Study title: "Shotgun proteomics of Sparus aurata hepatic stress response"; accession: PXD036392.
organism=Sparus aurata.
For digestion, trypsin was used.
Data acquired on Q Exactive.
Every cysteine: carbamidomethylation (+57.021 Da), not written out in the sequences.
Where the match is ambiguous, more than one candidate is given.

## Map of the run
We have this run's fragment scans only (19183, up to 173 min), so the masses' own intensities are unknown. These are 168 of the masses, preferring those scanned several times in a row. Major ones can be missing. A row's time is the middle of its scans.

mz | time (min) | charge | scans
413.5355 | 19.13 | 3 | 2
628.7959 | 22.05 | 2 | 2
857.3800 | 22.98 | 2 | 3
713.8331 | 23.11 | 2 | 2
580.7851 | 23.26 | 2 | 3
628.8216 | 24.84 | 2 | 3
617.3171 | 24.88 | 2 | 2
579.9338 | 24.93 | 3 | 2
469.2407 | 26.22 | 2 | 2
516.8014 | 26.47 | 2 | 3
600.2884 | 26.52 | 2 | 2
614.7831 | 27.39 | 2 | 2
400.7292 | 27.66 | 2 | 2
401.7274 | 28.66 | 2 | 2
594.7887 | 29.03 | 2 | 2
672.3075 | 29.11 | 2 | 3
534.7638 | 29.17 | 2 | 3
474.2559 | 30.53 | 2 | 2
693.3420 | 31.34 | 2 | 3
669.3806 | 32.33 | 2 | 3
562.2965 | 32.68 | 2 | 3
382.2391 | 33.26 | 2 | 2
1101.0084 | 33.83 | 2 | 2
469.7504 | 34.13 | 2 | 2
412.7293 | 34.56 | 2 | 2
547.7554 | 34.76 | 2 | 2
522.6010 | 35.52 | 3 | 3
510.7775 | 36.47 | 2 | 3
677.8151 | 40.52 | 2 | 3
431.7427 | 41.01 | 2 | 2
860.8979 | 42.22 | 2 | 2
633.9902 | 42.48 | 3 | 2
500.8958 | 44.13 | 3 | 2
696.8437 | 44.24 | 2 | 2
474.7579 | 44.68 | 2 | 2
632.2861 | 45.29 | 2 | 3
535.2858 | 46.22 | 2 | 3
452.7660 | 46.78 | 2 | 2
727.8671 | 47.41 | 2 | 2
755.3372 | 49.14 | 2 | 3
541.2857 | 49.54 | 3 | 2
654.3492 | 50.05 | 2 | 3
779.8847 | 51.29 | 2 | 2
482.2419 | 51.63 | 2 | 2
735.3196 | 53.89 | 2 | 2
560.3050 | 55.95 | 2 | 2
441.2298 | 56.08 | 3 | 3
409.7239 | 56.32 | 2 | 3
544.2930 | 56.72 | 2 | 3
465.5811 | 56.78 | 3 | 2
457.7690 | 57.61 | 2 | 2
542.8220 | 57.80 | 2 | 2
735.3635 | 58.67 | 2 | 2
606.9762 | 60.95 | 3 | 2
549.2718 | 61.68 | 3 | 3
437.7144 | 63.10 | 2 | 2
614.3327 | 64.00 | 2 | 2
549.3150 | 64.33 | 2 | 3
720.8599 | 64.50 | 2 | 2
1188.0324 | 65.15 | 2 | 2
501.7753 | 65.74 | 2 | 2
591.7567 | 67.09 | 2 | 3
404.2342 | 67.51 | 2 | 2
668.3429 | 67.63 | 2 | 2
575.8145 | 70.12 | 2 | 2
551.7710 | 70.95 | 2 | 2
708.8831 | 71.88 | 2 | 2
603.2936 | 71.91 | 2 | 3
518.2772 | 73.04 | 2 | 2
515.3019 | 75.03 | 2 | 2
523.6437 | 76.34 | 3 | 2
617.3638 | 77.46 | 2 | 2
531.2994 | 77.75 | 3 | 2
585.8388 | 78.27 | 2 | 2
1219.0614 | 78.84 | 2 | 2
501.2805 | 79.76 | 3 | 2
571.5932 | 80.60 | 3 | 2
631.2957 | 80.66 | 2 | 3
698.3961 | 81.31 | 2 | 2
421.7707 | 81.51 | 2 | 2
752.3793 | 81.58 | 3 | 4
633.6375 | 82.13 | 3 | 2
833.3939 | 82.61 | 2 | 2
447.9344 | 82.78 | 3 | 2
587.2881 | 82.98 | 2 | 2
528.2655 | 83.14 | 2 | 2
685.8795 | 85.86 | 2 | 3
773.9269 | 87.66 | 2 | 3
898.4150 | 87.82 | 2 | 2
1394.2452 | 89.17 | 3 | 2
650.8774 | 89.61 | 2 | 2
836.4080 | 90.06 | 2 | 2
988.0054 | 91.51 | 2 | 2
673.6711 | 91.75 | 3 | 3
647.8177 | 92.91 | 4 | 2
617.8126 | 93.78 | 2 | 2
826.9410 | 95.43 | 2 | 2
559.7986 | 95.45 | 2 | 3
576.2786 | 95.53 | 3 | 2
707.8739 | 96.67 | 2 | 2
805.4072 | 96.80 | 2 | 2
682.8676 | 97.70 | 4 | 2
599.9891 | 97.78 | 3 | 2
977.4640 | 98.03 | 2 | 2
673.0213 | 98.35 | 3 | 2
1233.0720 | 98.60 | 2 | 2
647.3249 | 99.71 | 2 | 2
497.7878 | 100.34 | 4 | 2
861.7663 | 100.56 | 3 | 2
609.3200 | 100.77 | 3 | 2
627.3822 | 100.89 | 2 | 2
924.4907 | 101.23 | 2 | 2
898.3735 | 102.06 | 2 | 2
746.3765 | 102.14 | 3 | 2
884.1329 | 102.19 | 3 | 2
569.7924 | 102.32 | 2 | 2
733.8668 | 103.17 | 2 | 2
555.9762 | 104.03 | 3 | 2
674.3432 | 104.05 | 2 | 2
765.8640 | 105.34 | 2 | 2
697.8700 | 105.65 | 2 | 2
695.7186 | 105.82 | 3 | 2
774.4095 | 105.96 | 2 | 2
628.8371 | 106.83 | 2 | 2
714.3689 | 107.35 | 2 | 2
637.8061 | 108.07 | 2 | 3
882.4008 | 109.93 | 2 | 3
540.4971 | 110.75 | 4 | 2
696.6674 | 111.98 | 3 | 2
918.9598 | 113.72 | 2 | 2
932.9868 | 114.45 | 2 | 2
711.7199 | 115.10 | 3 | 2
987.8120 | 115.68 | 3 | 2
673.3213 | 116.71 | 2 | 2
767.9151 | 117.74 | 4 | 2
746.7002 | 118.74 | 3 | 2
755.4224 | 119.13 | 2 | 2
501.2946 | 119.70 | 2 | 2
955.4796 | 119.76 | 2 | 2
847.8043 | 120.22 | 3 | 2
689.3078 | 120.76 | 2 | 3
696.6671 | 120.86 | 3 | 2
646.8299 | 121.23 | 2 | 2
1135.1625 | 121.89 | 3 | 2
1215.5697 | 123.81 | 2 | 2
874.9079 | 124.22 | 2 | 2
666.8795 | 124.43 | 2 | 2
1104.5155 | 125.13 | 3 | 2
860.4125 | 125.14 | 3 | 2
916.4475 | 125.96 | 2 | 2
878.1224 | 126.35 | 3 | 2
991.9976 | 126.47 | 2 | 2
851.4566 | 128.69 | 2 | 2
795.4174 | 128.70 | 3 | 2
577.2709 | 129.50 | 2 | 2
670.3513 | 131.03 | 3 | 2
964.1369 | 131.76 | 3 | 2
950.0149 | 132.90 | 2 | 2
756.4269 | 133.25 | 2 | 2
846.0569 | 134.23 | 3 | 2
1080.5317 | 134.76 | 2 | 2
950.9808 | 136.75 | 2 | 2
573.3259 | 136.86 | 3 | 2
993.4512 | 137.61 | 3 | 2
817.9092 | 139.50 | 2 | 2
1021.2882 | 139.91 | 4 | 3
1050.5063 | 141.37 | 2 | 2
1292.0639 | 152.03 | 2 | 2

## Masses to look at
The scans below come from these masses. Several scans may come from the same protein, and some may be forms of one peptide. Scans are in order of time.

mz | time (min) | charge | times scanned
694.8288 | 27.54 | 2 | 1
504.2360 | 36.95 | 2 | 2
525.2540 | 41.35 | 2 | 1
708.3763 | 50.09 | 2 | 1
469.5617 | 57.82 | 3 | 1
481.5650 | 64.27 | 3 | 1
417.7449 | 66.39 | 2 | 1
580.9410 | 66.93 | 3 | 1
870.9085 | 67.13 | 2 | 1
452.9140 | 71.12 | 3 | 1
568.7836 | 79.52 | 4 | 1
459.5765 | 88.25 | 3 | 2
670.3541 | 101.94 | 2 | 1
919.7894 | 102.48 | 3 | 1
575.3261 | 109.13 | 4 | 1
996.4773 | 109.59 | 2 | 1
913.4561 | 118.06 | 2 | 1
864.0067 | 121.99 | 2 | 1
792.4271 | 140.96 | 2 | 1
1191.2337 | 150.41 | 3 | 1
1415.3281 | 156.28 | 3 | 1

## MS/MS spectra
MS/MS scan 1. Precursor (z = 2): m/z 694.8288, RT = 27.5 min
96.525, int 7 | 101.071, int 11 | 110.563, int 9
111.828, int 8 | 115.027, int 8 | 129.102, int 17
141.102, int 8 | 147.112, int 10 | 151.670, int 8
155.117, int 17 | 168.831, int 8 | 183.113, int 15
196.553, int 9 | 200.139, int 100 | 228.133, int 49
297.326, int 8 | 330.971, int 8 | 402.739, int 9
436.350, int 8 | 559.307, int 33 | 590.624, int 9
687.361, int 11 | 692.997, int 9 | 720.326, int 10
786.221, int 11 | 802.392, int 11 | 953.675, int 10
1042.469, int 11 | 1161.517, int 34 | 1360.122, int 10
Plausible peptides:
* NITEEDQPESVK (prob. 0.90)
Fragment ions:
| m/z | ion |
|---|---|
| 147.112 | y1 |
| 559.307 | y5 |
| 687.361 | y6 |
| 802.392 | y7 |
| 1161.517 | y10 |
| 228.133 | b2 |
| 129.102 | y1-H2O |
| 1042.469 | y9-H2O |
| 200.139 | a2 |
| 101.071 | imm(Q) |

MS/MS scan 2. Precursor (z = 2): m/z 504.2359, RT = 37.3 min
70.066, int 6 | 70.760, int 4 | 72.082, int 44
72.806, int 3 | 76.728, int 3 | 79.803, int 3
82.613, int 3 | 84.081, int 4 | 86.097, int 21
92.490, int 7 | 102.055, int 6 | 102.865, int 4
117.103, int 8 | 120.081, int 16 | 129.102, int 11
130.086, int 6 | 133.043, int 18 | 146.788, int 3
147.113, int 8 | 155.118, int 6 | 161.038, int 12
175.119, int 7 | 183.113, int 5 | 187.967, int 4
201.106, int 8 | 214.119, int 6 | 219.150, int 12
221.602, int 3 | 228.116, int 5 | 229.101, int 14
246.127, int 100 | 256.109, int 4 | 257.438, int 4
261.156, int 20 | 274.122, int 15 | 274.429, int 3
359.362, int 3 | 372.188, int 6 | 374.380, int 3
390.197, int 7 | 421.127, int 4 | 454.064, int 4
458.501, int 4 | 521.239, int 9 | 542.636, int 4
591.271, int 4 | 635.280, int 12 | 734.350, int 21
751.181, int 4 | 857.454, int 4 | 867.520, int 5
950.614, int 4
Plausible peptides:
* CIVNMEGGK (prob. 0.99)
Fragment ions:
| m/z | ion |
|---|---|
| 147.113 | y1 |
| 261.156 | y3 |
| 390.197 | y4 |
| 521.239 | y5 |
| 635.280 | y6 |
| 734.350 | y7 |
| 274.122 | b2 |
| 129.102 | y1-H2O |
| 130.086 | y1-NH3 |
| 372.188 | y4-H2O |
| 256.109 | b2-H2O |
| 133.043 | a1 |
| 246.127 | a2 |
| 214.119 | int. VN |
| 72.082 | imm(V) |
| 84.081 | imm(K-NH3) |
| 86.097 | imm(L/I) |
| 102.055 | imm(E) |

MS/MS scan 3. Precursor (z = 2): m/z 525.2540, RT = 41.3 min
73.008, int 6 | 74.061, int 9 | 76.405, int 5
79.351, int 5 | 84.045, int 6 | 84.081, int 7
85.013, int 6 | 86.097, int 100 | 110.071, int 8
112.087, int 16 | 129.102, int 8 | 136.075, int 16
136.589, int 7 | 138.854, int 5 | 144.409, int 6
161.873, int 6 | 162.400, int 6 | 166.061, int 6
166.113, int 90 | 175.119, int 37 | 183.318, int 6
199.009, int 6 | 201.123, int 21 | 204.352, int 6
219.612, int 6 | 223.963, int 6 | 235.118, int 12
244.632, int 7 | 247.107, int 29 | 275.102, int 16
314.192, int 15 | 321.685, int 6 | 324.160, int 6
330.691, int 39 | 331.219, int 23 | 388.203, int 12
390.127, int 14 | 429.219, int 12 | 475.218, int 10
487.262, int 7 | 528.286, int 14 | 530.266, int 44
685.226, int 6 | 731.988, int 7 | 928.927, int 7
Plausible peptides:
* [Gln->pyro-Glu]-QYDITDRR (prob. 0.95)
Fragment ions:
| m/z | ion |
|---|---|
| 175.119 | y1 |
| 331.219 | y2 |
| 330.691 | y5^2 |
| 388.203 | y6^2 |
| 275.102 | b2 |
| 390.127 | b3 |
| 314.192 | y2-NH3 |
| 429.219 | y3-NH3 |
| 530.266 | y4-NH3 |
| 321.685 | y5-H2O^2 |
| 84.045 | a1 |
| 247.107 | a2 |
| 74.061 | imm(T) |
| 86.097 | imm(L/I) |
| 112.087 | imm(R-NH3) |
| 136.075 | imm(Y) |

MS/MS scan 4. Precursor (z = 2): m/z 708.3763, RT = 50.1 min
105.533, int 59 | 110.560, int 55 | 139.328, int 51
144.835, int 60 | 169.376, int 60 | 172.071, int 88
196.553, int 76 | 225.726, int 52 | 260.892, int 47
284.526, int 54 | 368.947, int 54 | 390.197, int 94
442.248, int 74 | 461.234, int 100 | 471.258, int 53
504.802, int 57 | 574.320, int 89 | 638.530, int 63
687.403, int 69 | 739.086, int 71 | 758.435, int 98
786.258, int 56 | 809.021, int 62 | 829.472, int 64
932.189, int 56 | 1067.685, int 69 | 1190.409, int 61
Plausible peptides:
* GNISTNAAIIANEK (prob. 0.99)
Fragment ions:
| m/z | ion |
|---|---|
| 390.197 | y3 |
| 461.234 | y4 |
| 574.320 | y5 |
| 687.403 | y6 |
| 758.435 | y7 |
| 829.472 | y8 |
| 172.071 | b2 |

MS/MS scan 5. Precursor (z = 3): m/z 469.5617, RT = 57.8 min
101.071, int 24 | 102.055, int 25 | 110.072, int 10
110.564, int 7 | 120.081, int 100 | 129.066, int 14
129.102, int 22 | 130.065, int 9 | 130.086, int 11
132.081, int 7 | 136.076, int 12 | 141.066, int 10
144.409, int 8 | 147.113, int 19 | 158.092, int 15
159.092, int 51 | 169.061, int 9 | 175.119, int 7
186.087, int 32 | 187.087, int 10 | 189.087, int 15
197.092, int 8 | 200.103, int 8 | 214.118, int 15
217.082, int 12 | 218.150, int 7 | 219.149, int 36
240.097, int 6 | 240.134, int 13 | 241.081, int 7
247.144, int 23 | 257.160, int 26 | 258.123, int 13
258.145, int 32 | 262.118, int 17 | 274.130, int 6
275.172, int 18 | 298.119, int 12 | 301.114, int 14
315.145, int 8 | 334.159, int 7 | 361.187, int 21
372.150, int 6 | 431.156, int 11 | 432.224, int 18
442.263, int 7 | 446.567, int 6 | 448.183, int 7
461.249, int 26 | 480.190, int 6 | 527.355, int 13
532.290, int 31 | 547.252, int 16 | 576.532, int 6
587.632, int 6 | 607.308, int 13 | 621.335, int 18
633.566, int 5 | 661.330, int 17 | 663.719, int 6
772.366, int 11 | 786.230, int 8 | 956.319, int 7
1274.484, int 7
Plausible peptides:
* VFNADAQEAWQK (prob. 0.99)
Fragment ions:
| m/z | ion |
|---|---|
| 147.113 | y1 |
| 275.172 | y2 |
| 461.249 | y3 |
| 532.290 | y4 |
| 661.330 | y5 |
| 247.144 | b2 |
| 361.187 | b3 |
| 432.224 | b4 |
| 547.252 | b5 |
| 129.102 | y1-H2O |
| 130.086 | y1-NH3 |
| 257.160 | y2-H2O |
| 258.145 | y2-NH3 |
| 772.366 | y6-NH3 |
| 219.149 | a2 |
| 158.092 | int. NA-CO |
| 186.087 | int. NA |
| 200.103 | int. AQ |
| 258.123 | int. AW |
| 262.118 | int. FN |
| 301.114 | int. NAD |
| 315.145 | int. WQ |
| 372.150 | int. NADA |
| 448.183 | int. FNAD |
| 101.071 | imm(Q) |
| 102.055 | imm(E) |
| 120.081 | imm(F) |
| 159.092 | imm(W) |

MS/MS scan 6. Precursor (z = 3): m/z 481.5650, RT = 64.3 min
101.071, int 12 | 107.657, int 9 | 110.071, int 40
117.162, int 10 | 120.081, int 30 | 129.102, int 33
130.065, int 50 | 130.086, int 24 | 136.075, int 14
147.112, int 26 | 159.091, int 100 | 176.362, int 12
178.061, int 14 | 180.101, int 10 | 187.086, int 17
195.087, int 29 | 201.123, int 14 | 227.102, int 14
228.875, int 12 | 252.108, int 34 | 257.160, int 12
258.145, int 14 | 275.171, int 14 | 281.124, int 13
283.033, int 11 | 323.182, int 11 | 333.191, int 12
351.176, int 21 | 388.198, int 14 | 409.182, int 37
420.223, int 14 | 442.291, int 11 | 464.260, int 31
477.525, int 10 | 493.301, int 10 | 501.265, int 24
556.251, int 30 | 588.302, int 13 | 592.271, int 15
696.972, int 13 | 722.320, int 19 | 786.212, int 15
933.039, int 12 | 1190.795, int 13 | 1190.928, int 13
Plausible peptides:
* GHGVLWSNGDSWK (prob. 0.99)
Fragment ions:
| m/z | ion |
|---|---|
| 147.112 | y1 |
| 333.191 | y2 |
| 420.223 | y3 |
| 592.271 | y5 |
| 195.087 | b2 |
| 252.108 | b3 |
| 351.176 | b4 |
| 464.260 | b5 |
| 129.102 | y1-H2O |
| 130.086 | y1-NH3 |
| 323.182 | a4 |
| 110.071 | imm(H) |
| 159.091 | imm(W) |

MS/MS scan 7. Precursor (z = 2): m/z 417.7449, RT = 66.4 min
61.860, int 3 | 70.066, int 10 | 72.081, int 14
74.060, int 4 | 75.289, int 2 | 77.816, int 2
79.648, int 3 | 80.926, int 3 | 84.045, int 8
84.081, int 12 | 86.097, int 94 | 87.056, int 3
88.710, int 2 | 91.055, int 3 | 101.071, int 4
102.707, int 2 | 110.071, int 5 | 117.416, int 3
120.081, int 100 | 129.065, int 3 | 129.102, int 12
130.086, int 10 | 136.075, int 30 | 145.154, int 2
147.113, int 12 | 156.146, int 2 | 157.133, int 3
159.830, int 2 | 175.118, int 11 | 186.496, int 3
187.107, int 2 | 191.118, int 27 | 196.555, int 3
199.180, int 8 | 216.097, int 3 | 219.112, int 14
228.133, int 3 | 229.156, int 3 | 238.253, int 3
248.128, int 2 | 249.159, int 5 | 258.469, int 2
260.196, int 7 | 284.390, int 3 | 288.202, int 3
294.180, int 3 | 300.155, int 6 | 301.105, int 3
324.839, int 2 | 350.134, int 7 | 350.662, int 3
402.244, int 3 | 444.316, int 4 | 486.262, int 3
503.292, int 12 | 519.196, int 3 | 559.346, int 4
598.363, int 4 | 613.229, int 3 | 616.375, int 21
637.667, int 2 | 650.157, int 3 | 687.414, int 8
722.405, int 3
Plausible peptides:
* FALTNLR (prob. 0.95)
Fragment ions:
| m/z | ion |
|---|---|
| 175.118 | y1 |
| 288.202 | y2 |
| 402.244 | y3 |
| 503.292 | y4 |
| 616.375 | y5 |
| 687.414 | y6 |
| 219.112 | b2 |
| 486.262 | y4-NH3 |
| 598.363 | y5-H2O |
| 191.118 | a2 |
| 216.097 | int. TN |
| 228.133 | int. NL |
| 74.060 | imm(T) |
| 86.097 | imm(L/I) |
| 87.056 | imm(N) |
| 120.081 | imm(F) |

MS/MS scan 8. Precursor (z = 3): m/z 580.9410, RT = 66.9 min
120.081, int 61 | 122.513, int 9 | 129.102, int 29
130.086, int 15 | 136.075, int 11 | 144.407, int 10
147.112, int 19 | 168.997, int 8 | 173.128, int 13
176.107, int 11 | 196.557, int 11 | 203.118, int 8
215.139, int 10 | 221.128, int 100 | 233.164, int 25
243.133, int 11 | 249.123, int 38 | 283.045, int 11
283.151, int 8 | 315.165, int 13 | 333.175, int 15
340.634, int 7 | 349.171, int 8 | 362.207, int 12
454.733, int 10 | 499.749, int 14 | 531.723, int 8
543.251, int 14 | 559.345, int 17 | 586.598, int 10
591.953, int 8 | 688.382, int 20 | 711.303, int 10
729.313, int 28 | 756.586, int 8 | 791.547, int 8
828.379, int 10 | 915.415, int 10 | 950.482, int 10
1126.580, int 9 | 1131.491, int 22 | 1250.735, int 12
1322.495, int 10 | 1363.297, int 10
Plausible peptides:
* TFLFTSESVGEGHSDK (prob. 0.99)
Fragment ions:
| m/z | ion |
|---|---|
| 147.112 | y1 |
| 349.171 | y3 |
| 543.251 | y5 |
| 729.313 | y7 |
| 828.379 | y8 |
| 915.415 | y9 |
| 1131.491 | y11 |
| 249.123 | b2 |
| 362.207 | b3 |
| 129.102 | y1-H2O |
| 130.086 | y1-NH3 |
| 711.303 | y7-H2O |
| 221.128 | a2 |
| 120.081 | imm(F) |

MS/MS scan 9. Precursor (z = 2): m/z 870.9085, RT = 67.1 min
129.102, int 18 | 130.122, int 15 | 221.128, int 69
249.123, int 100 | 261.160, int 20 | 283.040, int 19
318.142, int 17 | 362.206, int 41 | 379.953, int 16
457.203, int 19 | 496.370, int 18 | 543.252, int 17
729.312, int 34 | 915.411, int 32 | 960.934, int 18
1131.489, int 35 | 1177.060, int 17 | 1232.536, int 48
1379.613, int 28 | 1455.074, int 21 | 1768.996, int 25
Same neutral mass as scan 8, at another charge and at about the same time. The peaks in common include scan 8's b2, b3, y5, y7, y9 and y11.
Plausible peptides:
* TFLFTSESVGEGHSDK (prob. 0.90)
Fragment ions:
| m/z | ion |
|---|---|
| 543.252 | y5 |
| 729.312 | y7 |
| 915.411 | y9 |
| 1131.489 | y11 |
| 1232.536 | y12 |
| 1379.613 | y13 |
| 249.123 | b2 |
| 362.206 | b3 |
| 129.102 | y1-H2O |
| 221.128 | a2 |
| 261.160 | int. FL |

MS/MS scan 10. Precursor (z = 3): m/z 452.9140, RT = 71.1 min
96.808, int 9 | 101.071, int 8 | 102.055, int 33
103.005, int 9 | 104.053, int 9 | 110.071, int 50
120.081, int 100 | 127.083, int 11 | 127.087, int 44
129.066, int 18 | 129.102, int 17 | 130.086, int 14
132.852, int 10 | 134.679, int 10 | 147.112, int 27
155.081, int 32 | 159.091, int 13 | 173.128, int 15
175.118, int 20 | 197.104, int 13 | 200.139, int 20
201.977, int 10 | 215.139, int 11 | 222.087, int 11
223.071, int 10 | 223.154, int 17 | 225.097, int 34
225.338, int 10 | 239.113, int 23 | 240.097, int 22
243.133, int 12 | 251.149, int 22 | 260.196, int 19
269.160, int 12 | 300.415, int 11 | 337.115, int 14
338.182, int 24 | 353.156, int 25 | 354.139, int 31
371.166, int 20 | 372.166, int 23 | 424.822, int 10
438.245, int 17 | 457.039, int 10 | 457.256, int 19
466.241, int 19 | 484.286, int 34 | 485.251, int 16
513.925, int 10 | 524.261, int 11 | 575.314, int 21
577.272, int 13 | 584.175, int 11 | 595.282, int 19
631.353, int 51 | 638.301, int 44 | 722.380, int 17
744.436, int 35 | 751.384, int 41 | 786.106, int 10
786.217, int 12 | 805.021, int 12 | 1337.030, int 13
Plausible peptides:
* QQNLELFSHLK (prob. 0.99)
Fragment ions:
| m/z | ion |
|---|---|
| 147.112 | y1 |
| 260.196 | y2 |
| 484.286 | y4 |
| 631.353 | y5 |
| 744.436 | y6 |
| 371.166 | b3 |
| 129.102 | y1-H2O |
| 130.086 | y1-NH3 |
| 239.113 | b2-H2O |
| 240.097 | b2-NH3 |
| 353.156 | b3-H2O |
| 354.139 | b3-NH3 |
| 466.241 | b4-H2O |
| 595.282 | b5-H2O |
| 101.071 | a1 |
| 338.182 | int. SHL |
| 372.166 | int. FSH |
| 485.251 | int. LFSH |
| 102.055 | imm(E) |
| 110.071 | imm(H) |
| 120.081 | imm(F) |

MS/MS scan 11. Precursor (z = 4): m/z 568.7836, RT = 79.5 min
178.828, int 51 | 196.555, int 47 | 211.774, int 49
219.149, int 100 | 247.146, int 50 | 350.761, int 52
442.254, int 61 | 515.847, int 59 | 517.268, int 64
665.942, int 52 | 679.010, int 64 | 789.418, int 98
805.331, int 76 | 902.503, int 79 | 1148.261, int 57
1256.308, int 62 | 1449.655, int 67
Plausible peptides:
* VFGYSAIENDHHILNVSSNR (prob. 0.60)
Fragment ions:
| m/z | ion |
|---|---|
| 789.418 | y7 |
| 902.503 | y8 |
| 247.146 | b2 |
| 219.149 | a2 |

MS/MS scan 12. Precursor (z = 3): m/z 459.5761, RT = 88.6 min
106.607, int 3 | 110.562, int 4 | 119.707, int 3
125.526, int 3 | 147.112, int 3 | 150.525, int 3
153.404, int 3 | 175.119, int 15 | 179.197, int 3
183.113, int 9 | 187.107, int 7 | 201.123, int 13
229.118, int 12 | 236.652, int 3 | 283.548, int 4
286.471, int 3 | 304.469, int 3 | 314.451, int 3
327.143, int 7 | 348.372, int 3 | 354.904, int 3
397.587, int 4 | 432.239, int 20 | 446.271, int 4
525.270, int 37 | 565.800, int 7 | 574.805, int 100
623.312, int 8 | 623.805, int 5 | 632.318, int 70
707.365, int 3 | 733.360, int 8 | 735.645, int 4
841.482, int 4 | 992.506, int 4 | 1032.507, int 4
Plausible peptides:
* IDVGEIGPQALSR with a sodium ion in place of a proton (+21.982 Da) (unlocalised) (prob. 0.90)
Fragment ions:
| m/z | ion |
|---|---|
| 175.119 | y1 |
| 446.271 | y4 |
| 841.482 | y8 |
| 992.506 | y9 |
| 525.270 | y10^2 |
| 574.805 | y11^2 |
| 632.318 | y12^2 |
| 229.118 | b2 |
| 1032.507 | y10-NH3 |
| 565.800 | y11-H2O^2 |
| 623.312 | y12-H2O^2 |
| 623.805 | y12-NH3^2 |
| 201.123 | a2 |

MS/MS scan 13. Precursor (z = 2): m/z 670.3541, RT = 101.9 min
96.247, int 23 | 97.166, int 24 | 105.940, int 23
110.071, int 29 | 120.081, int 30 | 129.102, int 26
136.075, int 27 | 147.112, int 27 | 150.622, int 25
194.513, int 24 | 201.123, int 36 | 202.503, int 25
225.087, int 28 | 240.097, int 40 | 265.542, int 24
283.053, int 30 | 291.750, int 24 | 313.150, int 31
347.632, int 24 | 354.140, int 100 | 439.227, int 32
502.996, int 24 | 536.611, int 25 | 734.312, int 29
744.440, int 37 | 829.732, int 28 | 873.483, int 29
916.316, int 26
Relative to scan 10, this peptide measures about 17.03 Da lighter. Shared peaks include that scan's y1 and y6. Shifted by that mass: that scan's b3 to 354.140.
Plausible peptides:
* [Gln->pyro-Glu]-QQNLELFSHLK (prob. 0.99)
Fragment ions:
| m/z | ion |
|---|---|
| 147.112 | y1 |
| 744.440 | y6 |
| 873.483 | y7 |
| 240.097 | b2 |
| 354.140 | b3 |
| 129.102 | y1-H2O |
| 110.071 | imm(H) |
| 120.081 | imm(F) |

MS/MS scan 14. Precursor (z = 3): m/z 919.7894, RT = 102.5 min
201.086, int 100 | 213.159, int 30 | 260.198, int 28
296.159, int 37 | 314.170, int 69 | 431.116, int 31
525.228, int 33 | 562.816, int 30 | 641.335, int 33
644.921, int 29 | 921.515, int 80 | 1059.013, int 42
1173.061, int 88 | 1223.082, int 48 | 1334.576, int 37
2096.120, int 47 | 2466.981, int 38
Plausible peptides:
* EALVNNAEEFGDRDYLPIAHELNK (prob. 0.60)
Fragment ions:
| m/z | ion |
|---|---|
| 921.515 | y8 |
| 1059.013 | y18^2 |
| 1173.061 | y20^2 |
| 201.086 | b2 |
| 314.170 | b3 |
| 296.159 | b3-H2O |
| 213.159 | int. LV |

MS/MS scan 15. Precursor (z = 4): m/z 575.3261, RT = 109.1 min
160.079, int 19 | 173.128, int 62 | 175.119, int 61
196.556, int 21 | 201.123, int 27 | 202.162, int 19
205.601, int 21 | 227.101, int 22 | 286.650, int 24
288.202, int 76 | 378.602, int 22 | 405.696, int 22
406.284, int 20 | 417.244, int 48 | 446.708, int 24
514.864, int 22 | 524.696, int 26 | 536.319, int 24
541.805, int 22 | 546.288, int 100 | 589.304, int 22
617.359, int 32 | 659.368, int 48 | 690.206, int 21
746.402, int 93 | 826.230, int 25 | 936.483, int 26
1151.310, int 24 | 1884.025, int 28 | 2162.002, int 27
Plausible peptides:
* VHTVVISVQHIPEISLEEIR (prob. 0.90)
Fragment ions:
| m/z | ion |
|---|---|
| 175.119 | y1 |
| 288.202 | y2 |
| 417.244 | y3 |
| 546.288 | y4 |
| 659.368 | y5 |
| 746.402 | y6 |
| 536.319 | b5 |
| 541.805 | b10-H2O^2 |
| 173.128 | int. TV-CO |
| 201.123 | int. TV |
| 227.101 | int. PE |

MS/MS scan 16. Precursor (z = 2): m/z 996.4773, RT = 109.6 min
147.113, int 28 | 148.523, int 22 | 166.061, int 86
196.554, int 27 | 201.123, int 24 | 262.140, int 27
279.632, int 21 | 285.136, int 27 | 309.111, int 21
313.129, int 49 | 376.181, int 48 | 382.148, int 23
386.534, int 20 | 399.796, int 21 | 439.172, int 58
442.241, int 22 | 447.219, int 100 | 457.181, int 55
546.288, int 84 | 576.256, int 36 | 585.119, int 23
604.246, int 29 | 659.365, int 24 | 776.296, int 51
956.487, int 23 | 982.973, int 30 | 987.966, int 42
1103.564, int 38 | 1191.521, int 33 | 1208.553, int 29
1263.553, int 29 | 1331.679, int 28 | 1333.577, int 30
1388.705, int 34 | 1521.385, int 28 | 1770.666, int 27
Plausible peptides:
* [Formyl]-HFSGFGDISTNAAIVANDK (prob. 0.90)
Fragment ions:
| m/z | ion |
|---|---|
| 147.113 | y1 |
| 262.140 | y2 |
| 376.181 | y3 |
| 447.219 | y4 |
| 546.288 | y5 |
| 659.365 | y6 |
| 1103.564 | y11 |
| 1331.679 | y13 |
| 1388.705 | y14 |
| 166.061 | b1 |
| 313.129 | b2 |
| 457.181 | b4 |
| 604.246 | b5 |
| 776.296 | b7 |
| 1333.577 | b13 |
| 382.148 | b3-H2O |
| 439.172 | b4-H2O |
| 285.136 | a2 |
| 576.256 | a5 |
| 987.966 | precursor-NH3^2 |
| 201.123 | int. IS |

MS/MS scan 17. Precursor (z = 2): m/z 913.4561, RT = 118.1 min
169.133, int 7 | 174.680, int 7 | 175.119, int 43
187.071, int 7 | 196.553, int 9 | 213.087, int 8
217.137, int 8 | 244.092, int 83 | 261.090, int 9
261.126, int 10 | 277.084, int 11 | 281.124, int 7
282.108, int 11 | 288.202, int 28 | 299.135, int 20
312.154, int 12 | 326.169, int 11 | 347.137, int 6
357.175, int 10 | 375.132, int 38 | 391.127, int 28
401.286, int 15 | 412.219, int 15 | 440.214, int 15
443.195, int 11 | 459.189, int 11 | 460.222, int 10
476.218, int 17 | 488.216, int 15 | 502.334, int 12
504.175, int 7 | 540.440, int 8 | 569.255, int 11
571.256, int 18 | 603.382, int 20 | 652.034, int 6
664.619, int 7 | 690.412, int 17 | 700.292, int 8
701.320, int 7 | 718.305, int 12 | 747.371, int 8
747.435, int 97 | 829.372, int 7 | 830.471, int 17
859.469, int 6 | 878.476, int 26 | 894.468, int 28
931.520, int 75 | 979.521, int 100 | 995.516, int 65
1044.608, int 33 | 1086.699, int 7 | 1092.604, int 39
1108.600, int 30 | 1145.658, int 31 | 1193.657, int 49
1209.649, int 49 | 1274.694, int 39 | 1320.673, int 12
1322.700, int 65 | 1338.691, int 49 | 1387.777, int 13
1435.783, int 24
Plausible peptides:
* GGEMIETLTM[Oxidation]GSTTLIR (prob. 0.99)
Fragment ions:
| m/z | ion |
|---|---|
| 175.119 | y1 |
| 288.202 | y2 |
| 401.286 | y3 |
| 502.334 | y4 |
| 603.382 | y5 |
| 690.412 | y6 |
| 747.435 | y7 |
| 894.468 | y8 |
| 995.516 | y9 |
| 1108.600 | y10 |
| 1209.649 | y11 |
| 1338.691 | y12 |
| 244.092 | b3 |
| 375.132 | b4 |
| 488.216 | b5 |
| 718.305 | b7 |
| 830.471 | y8-CH4SO |
| 931.520 | y9-CH4SO |
| 1044.608 | y10-CH4SO |
| 1274.694 | y12-CH4SO |
| 1320.673 | y12-H2O |
| 1387.777 | y13-CH4SO |
| 700.292 | b7-H2O |
| 347.137 | a4 |
| 460.222 | a5 |
| 187.071 | int. GE |
| 261.090 | int. EM |

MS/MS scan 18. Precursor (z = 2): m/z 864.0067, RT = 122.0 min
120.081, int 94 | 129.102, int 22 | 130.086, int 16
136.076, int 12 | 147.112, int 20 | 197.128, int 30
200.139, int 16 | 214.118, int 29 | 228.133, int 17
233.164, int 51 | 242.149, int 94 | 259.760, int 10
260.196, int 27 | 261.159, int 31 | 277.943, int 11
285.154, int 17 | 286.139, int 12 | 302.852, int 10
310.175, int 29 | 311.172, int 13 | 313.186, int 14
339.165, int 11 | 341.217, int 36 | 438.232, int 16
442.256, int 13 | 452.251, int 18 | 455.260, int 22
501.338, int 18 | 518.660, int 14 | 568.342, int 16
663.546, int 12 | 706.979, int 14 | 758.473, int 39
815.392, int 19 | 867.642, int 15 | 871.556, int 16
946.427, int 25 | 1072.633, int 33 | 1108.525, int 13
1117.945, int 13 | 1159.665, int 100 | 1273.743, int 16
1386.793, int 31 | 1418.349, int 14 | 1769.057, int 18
Plausible peptides:
* AAVVNISSNLGSIQLLK (prob. 0.99)
Fragment ions:
| m/z | ion |
|---|---|
| 147.112 | y1 |
| 260.196 | y2 |
| 501.338 | y4 |
| 758.473 | y7 |
| 871.556 | y8 |
| 1072.633 | y10 |
| 1159.665 | y11 |
| 1386.793 | y13 |
| 242.149 | b3 |
| 341.217 | b4 |
| 455.260 | b5 |
| 568.342 | b6 |
| 129.102 | y1-H2O |
| 130.086 | y1-NH3 |
| 438.232 | b5-NH3 |
| 200.139 | int. NI-CO |
| 214.118 | int. VN |
| 228.133 | int. NI |
| 285.154 | int. NLG |
| 313.186 | int. VVN |

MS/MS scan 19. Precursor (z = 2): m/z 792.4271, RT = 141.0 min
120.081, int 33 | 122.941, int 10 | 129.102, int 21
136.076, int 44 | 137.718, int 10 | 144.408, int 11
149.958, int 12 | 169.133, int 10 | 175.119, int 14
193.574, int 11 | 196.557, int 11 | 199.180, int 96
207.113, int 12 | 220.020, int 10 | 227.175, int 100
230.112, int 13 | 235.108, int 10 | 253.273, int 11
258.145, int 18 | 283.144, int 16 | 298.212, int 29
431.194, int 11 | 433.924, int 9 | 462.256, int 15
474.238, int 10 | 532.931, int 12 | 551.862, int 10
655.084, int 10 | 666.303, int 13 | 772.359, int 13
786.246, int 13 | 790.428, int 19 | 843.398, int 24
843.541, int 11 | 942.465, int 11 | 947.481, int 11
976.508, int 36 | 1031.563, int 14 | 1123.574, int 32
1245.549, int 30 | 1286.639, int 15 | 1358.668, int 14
Plausible peptides:
* LLAYFWNTLSVEK (prob. 0.99)
Fragment ions:
| m/z | ion |
|---|---|
| 462.256 | y4 |
| 790.428 | y7 |
| 976.508 | y8 |
| 1123.574 | y9 |
| 1286.639 | y10 |
| 227.175 | b2 |
| 298.212 | b3 |
| 129.102 | y1-H2O |
| 258.145 | y2-H2O |
| 199.180 | a2 |
| 207.113 | int. AY-CO |
| 235.108 | int. AY |
| 120.081 | imm(F) |
| 136.076 | imm(Y) |

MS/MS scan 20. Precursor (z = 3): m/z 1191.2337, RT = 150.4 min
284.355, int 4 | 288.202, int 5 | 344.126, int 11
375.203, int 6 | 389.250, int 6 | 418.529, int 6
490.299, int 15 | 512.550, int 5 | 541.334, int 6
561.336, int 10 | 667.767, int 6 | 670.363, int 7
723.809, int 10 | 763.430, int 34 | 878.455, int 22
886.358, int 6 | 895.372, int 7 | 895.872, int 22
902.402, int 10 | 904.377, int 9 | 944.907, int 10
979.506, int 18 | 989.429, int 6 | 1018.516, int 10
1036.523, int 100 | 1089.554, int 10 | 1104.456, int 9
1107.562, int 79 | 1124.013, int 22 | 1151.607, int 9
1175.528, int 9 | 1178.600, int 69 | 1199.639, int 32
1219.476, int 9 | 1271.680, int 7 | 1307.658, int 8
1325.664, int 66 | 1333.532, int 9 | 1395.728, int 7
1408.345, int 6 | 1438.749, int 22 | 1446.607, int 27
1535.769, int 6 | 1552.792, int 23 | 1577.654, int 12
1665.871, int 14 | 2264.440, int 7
Plausible peptides:
* SEVTNSHFSDDNLMETVLNLFAAGTDTTATTLR (prob. 0.99)
Fragment ions:
| m/z | ion |
|---|---|
| 288.202 | y2 |
| 389.250 | y3 |
| 490.299 | y4 |
| 561.336 | y5 |
| 763.430 | y7 |
| 878.455 | y8 |
| 979.506 | y9 |
| 1036.523 | y10 |
| 1107.562 | y11 |
| 1178.600 | y12 |
| 1325.664 | y13 |
| 1438.749 | y14 |
| 1552.792 | y15 |
| 1665.871 | y16 |
| 902.402 | b8 |
| 989.429 | b9 |
| 1104.456 | b10 |
| 1219.476 | b11 |
| 1333.532 | b12 |
| 1446.607 | b13 |
| 723.809 | b13^2 |
| 1577.654 | b14 |
| 904.377 | b16^2 |
| 1124.013 | b20^2 |
| 1018.516 | y10-H2O |
| 1089.554 | y11-H2O |
| 1307.658 | y13-H2O |
| 1535.769 | y15-NH3 |
| 895.372 | b16-H2O^2 |
| 944.907 | b17-H2O^2 |
| 375.203 | int. NLF |

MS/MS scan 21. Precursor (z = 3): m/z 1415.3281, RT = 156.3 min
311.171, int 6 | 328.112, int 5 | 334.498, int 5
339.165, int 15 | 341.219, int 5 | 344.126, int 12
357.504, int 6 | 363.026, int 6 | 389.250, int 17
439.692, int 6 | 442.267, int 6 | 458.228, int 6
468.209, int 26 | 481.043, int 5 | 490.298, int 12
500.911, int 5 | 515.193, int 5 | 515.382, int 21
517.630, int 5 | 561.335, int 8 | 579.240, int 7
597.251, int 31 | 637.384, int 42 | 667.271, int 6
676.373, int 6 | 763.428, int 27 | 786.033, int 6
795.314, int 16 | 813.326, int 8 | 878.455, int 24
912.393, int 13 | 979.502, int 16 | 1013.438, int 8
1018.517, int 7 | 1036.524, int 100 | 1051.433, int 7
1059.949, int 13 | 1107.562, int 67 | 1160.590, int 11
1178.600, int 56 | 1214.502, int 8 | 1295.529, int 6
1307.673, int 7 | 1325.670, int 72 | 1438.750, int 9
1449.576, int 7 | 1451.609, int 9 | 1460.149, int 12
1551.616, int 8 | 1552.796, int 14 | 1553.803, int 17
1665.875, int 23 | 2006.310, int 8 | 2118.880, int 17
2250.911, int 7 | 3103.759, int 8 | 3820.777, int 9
Plausible peptides:
* [Gln->pyro-Glu]-QNLEESEVTNSYFHDDNLMETVLNLFAAGTDTTATTLR (prob. 0.99)
Fragment ions:
| m/z | ion |
|---|---|
| 389.250 | y3 |
| 490.298 | y4 |
| 561.335 | y5 |
| 763.428 | y7 |
| 878.455 | y8 |
| 979.502 | y9 |
| 1036.524 | y10 |
| 1107.562 | y11 |
| 1178.600 | y12 |
| 1325.670 | y13 |
| 1438.750 | y14 |
| 1552.796 | y15 |
| 1665.875 | y16 |
| 339.165 | b3 |
| 468.209 | b4 |
| 597.251 | b5 |
| 813.326 | b7 |
| 912.393 | b8 |
| 1013.438 | b9 |
| 2118.880 | b18 |
| 1059.949 | b18^2 |
| 1460.149 | b25^2 |
| 1018.517 | y10-H2O |
| 1160.590 | y12-H2O |
| 579.240 | b5-H2O |
| 795.314 | b7-H2O |
| 1051.433 | b18-NH3^2 |
| 311.171 | a3 |
| 341.219 | int. LNL |
| 1553.803 | y15 M+1 |

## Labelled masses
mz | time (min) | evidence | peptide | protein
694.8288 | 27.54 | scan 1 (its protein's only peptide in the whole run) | NITEEDQPESVK | ZZEF1 (rests on one peptide)
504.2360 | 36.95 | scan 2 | CIVNMEGGK | Fatty acid-binding protein, liver-type (Q4QY75)
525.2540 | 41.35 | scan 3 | [Gln->pyro-Glu]-QYDITDRR | SELENBP1
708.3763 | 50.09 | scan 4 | GNISTNAAIIANEK | HBE1
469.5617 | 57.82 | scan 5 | VFNADAQEAWQK | HBE1
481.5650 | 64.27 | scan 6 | GHGVLWSNGDSWK | Uncharacterized protein (A0A671X3S2)
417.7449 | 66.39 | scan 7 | FALTNLR | Uncharacterized protein (A0A671X3S2)
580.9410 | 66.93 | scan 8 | TFLFTSESVGEGHSDK | mat2al
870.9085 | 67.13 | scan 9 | TFLFTSESVGEGHSDK | mat2al
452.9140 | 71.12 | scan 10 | QQNLELFSHLK | Uncharacterized protein (A0A671X3S2)
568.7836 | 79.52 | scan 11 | VFGYSAIENDHHILNVSSNR (uncertain) | CYP8B1, if the peptide is right
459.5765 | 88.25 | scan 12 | IDVGEIGPQALSR plus a sodium ion in place of a proton (+21.982 Da), site not determined | HBE1
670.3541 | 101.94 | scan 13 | [Gln->pyro-Glu]-QQNLELFSHLK | Uncharacterized protein (A0A671X3S2)
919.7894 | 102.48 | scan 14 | EALVNNAEEFGDRDYLPIAHELNK (uncertain) | Uncharacterized protein (A0A671X3S2), if the peptide is right
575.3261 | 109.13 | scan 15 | VHTVVISVQHIPEISLEEIR | mat2al
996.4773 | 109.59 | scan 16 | [Formyl]-HFSGFGDISTNAAIVANDK | a variant or close relative of HBE1
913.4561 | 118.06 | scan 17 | GGEMIETLTM[Oxidation]GSTTLIR | Fatty acid-binding protein, liver-type (Q4QY75)
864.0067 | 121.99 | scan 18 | AAVVNISSNLGSIQLLK | a variant or close relative of C-factor-like (A0A671YXL5)
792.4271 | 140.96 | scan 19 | LLAYFWNTLSVEK | CYP8B1
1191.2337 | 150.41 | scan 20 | SEVTNSHFSDDNLMETVLNLFAAGTDTTATTLR | a variant or close relative of Uncharacterized protein (A0A671X3S2)
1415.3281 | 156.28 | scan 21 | [Gln->pyro-Glu]-QNLEESEVTNSYFHDDNLMETVLNLFAAGTDTTATTLR | Uncharacterized protein (A0A671X3S2)

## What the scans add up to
- Scans 2 and 17: 2 peptides of Fatty acid-binding protein, liver-type (Q4QY75). These scans cover residues 81-89 and 105-121 of its 126 residues.
- Scans 4, 5, 12 and 16: 4 peptides of Ba1 globin, like (HBE1, A0A671UR14) or of its close relatives.
- Scans 6, 7, 10, 13, 20 and 21: 5 peptides of Uncharacterized protein (LOC115574503, A0A671X3S2) or of its close relatives. Scan 14 may belong here too.
- Scans 8, 9 and 15: 2 peptides of S-adenosylmethionine synthase (mat2al, A0A671WKB1). These scans cover residues 11-26 and 194-213 of its 389 residues.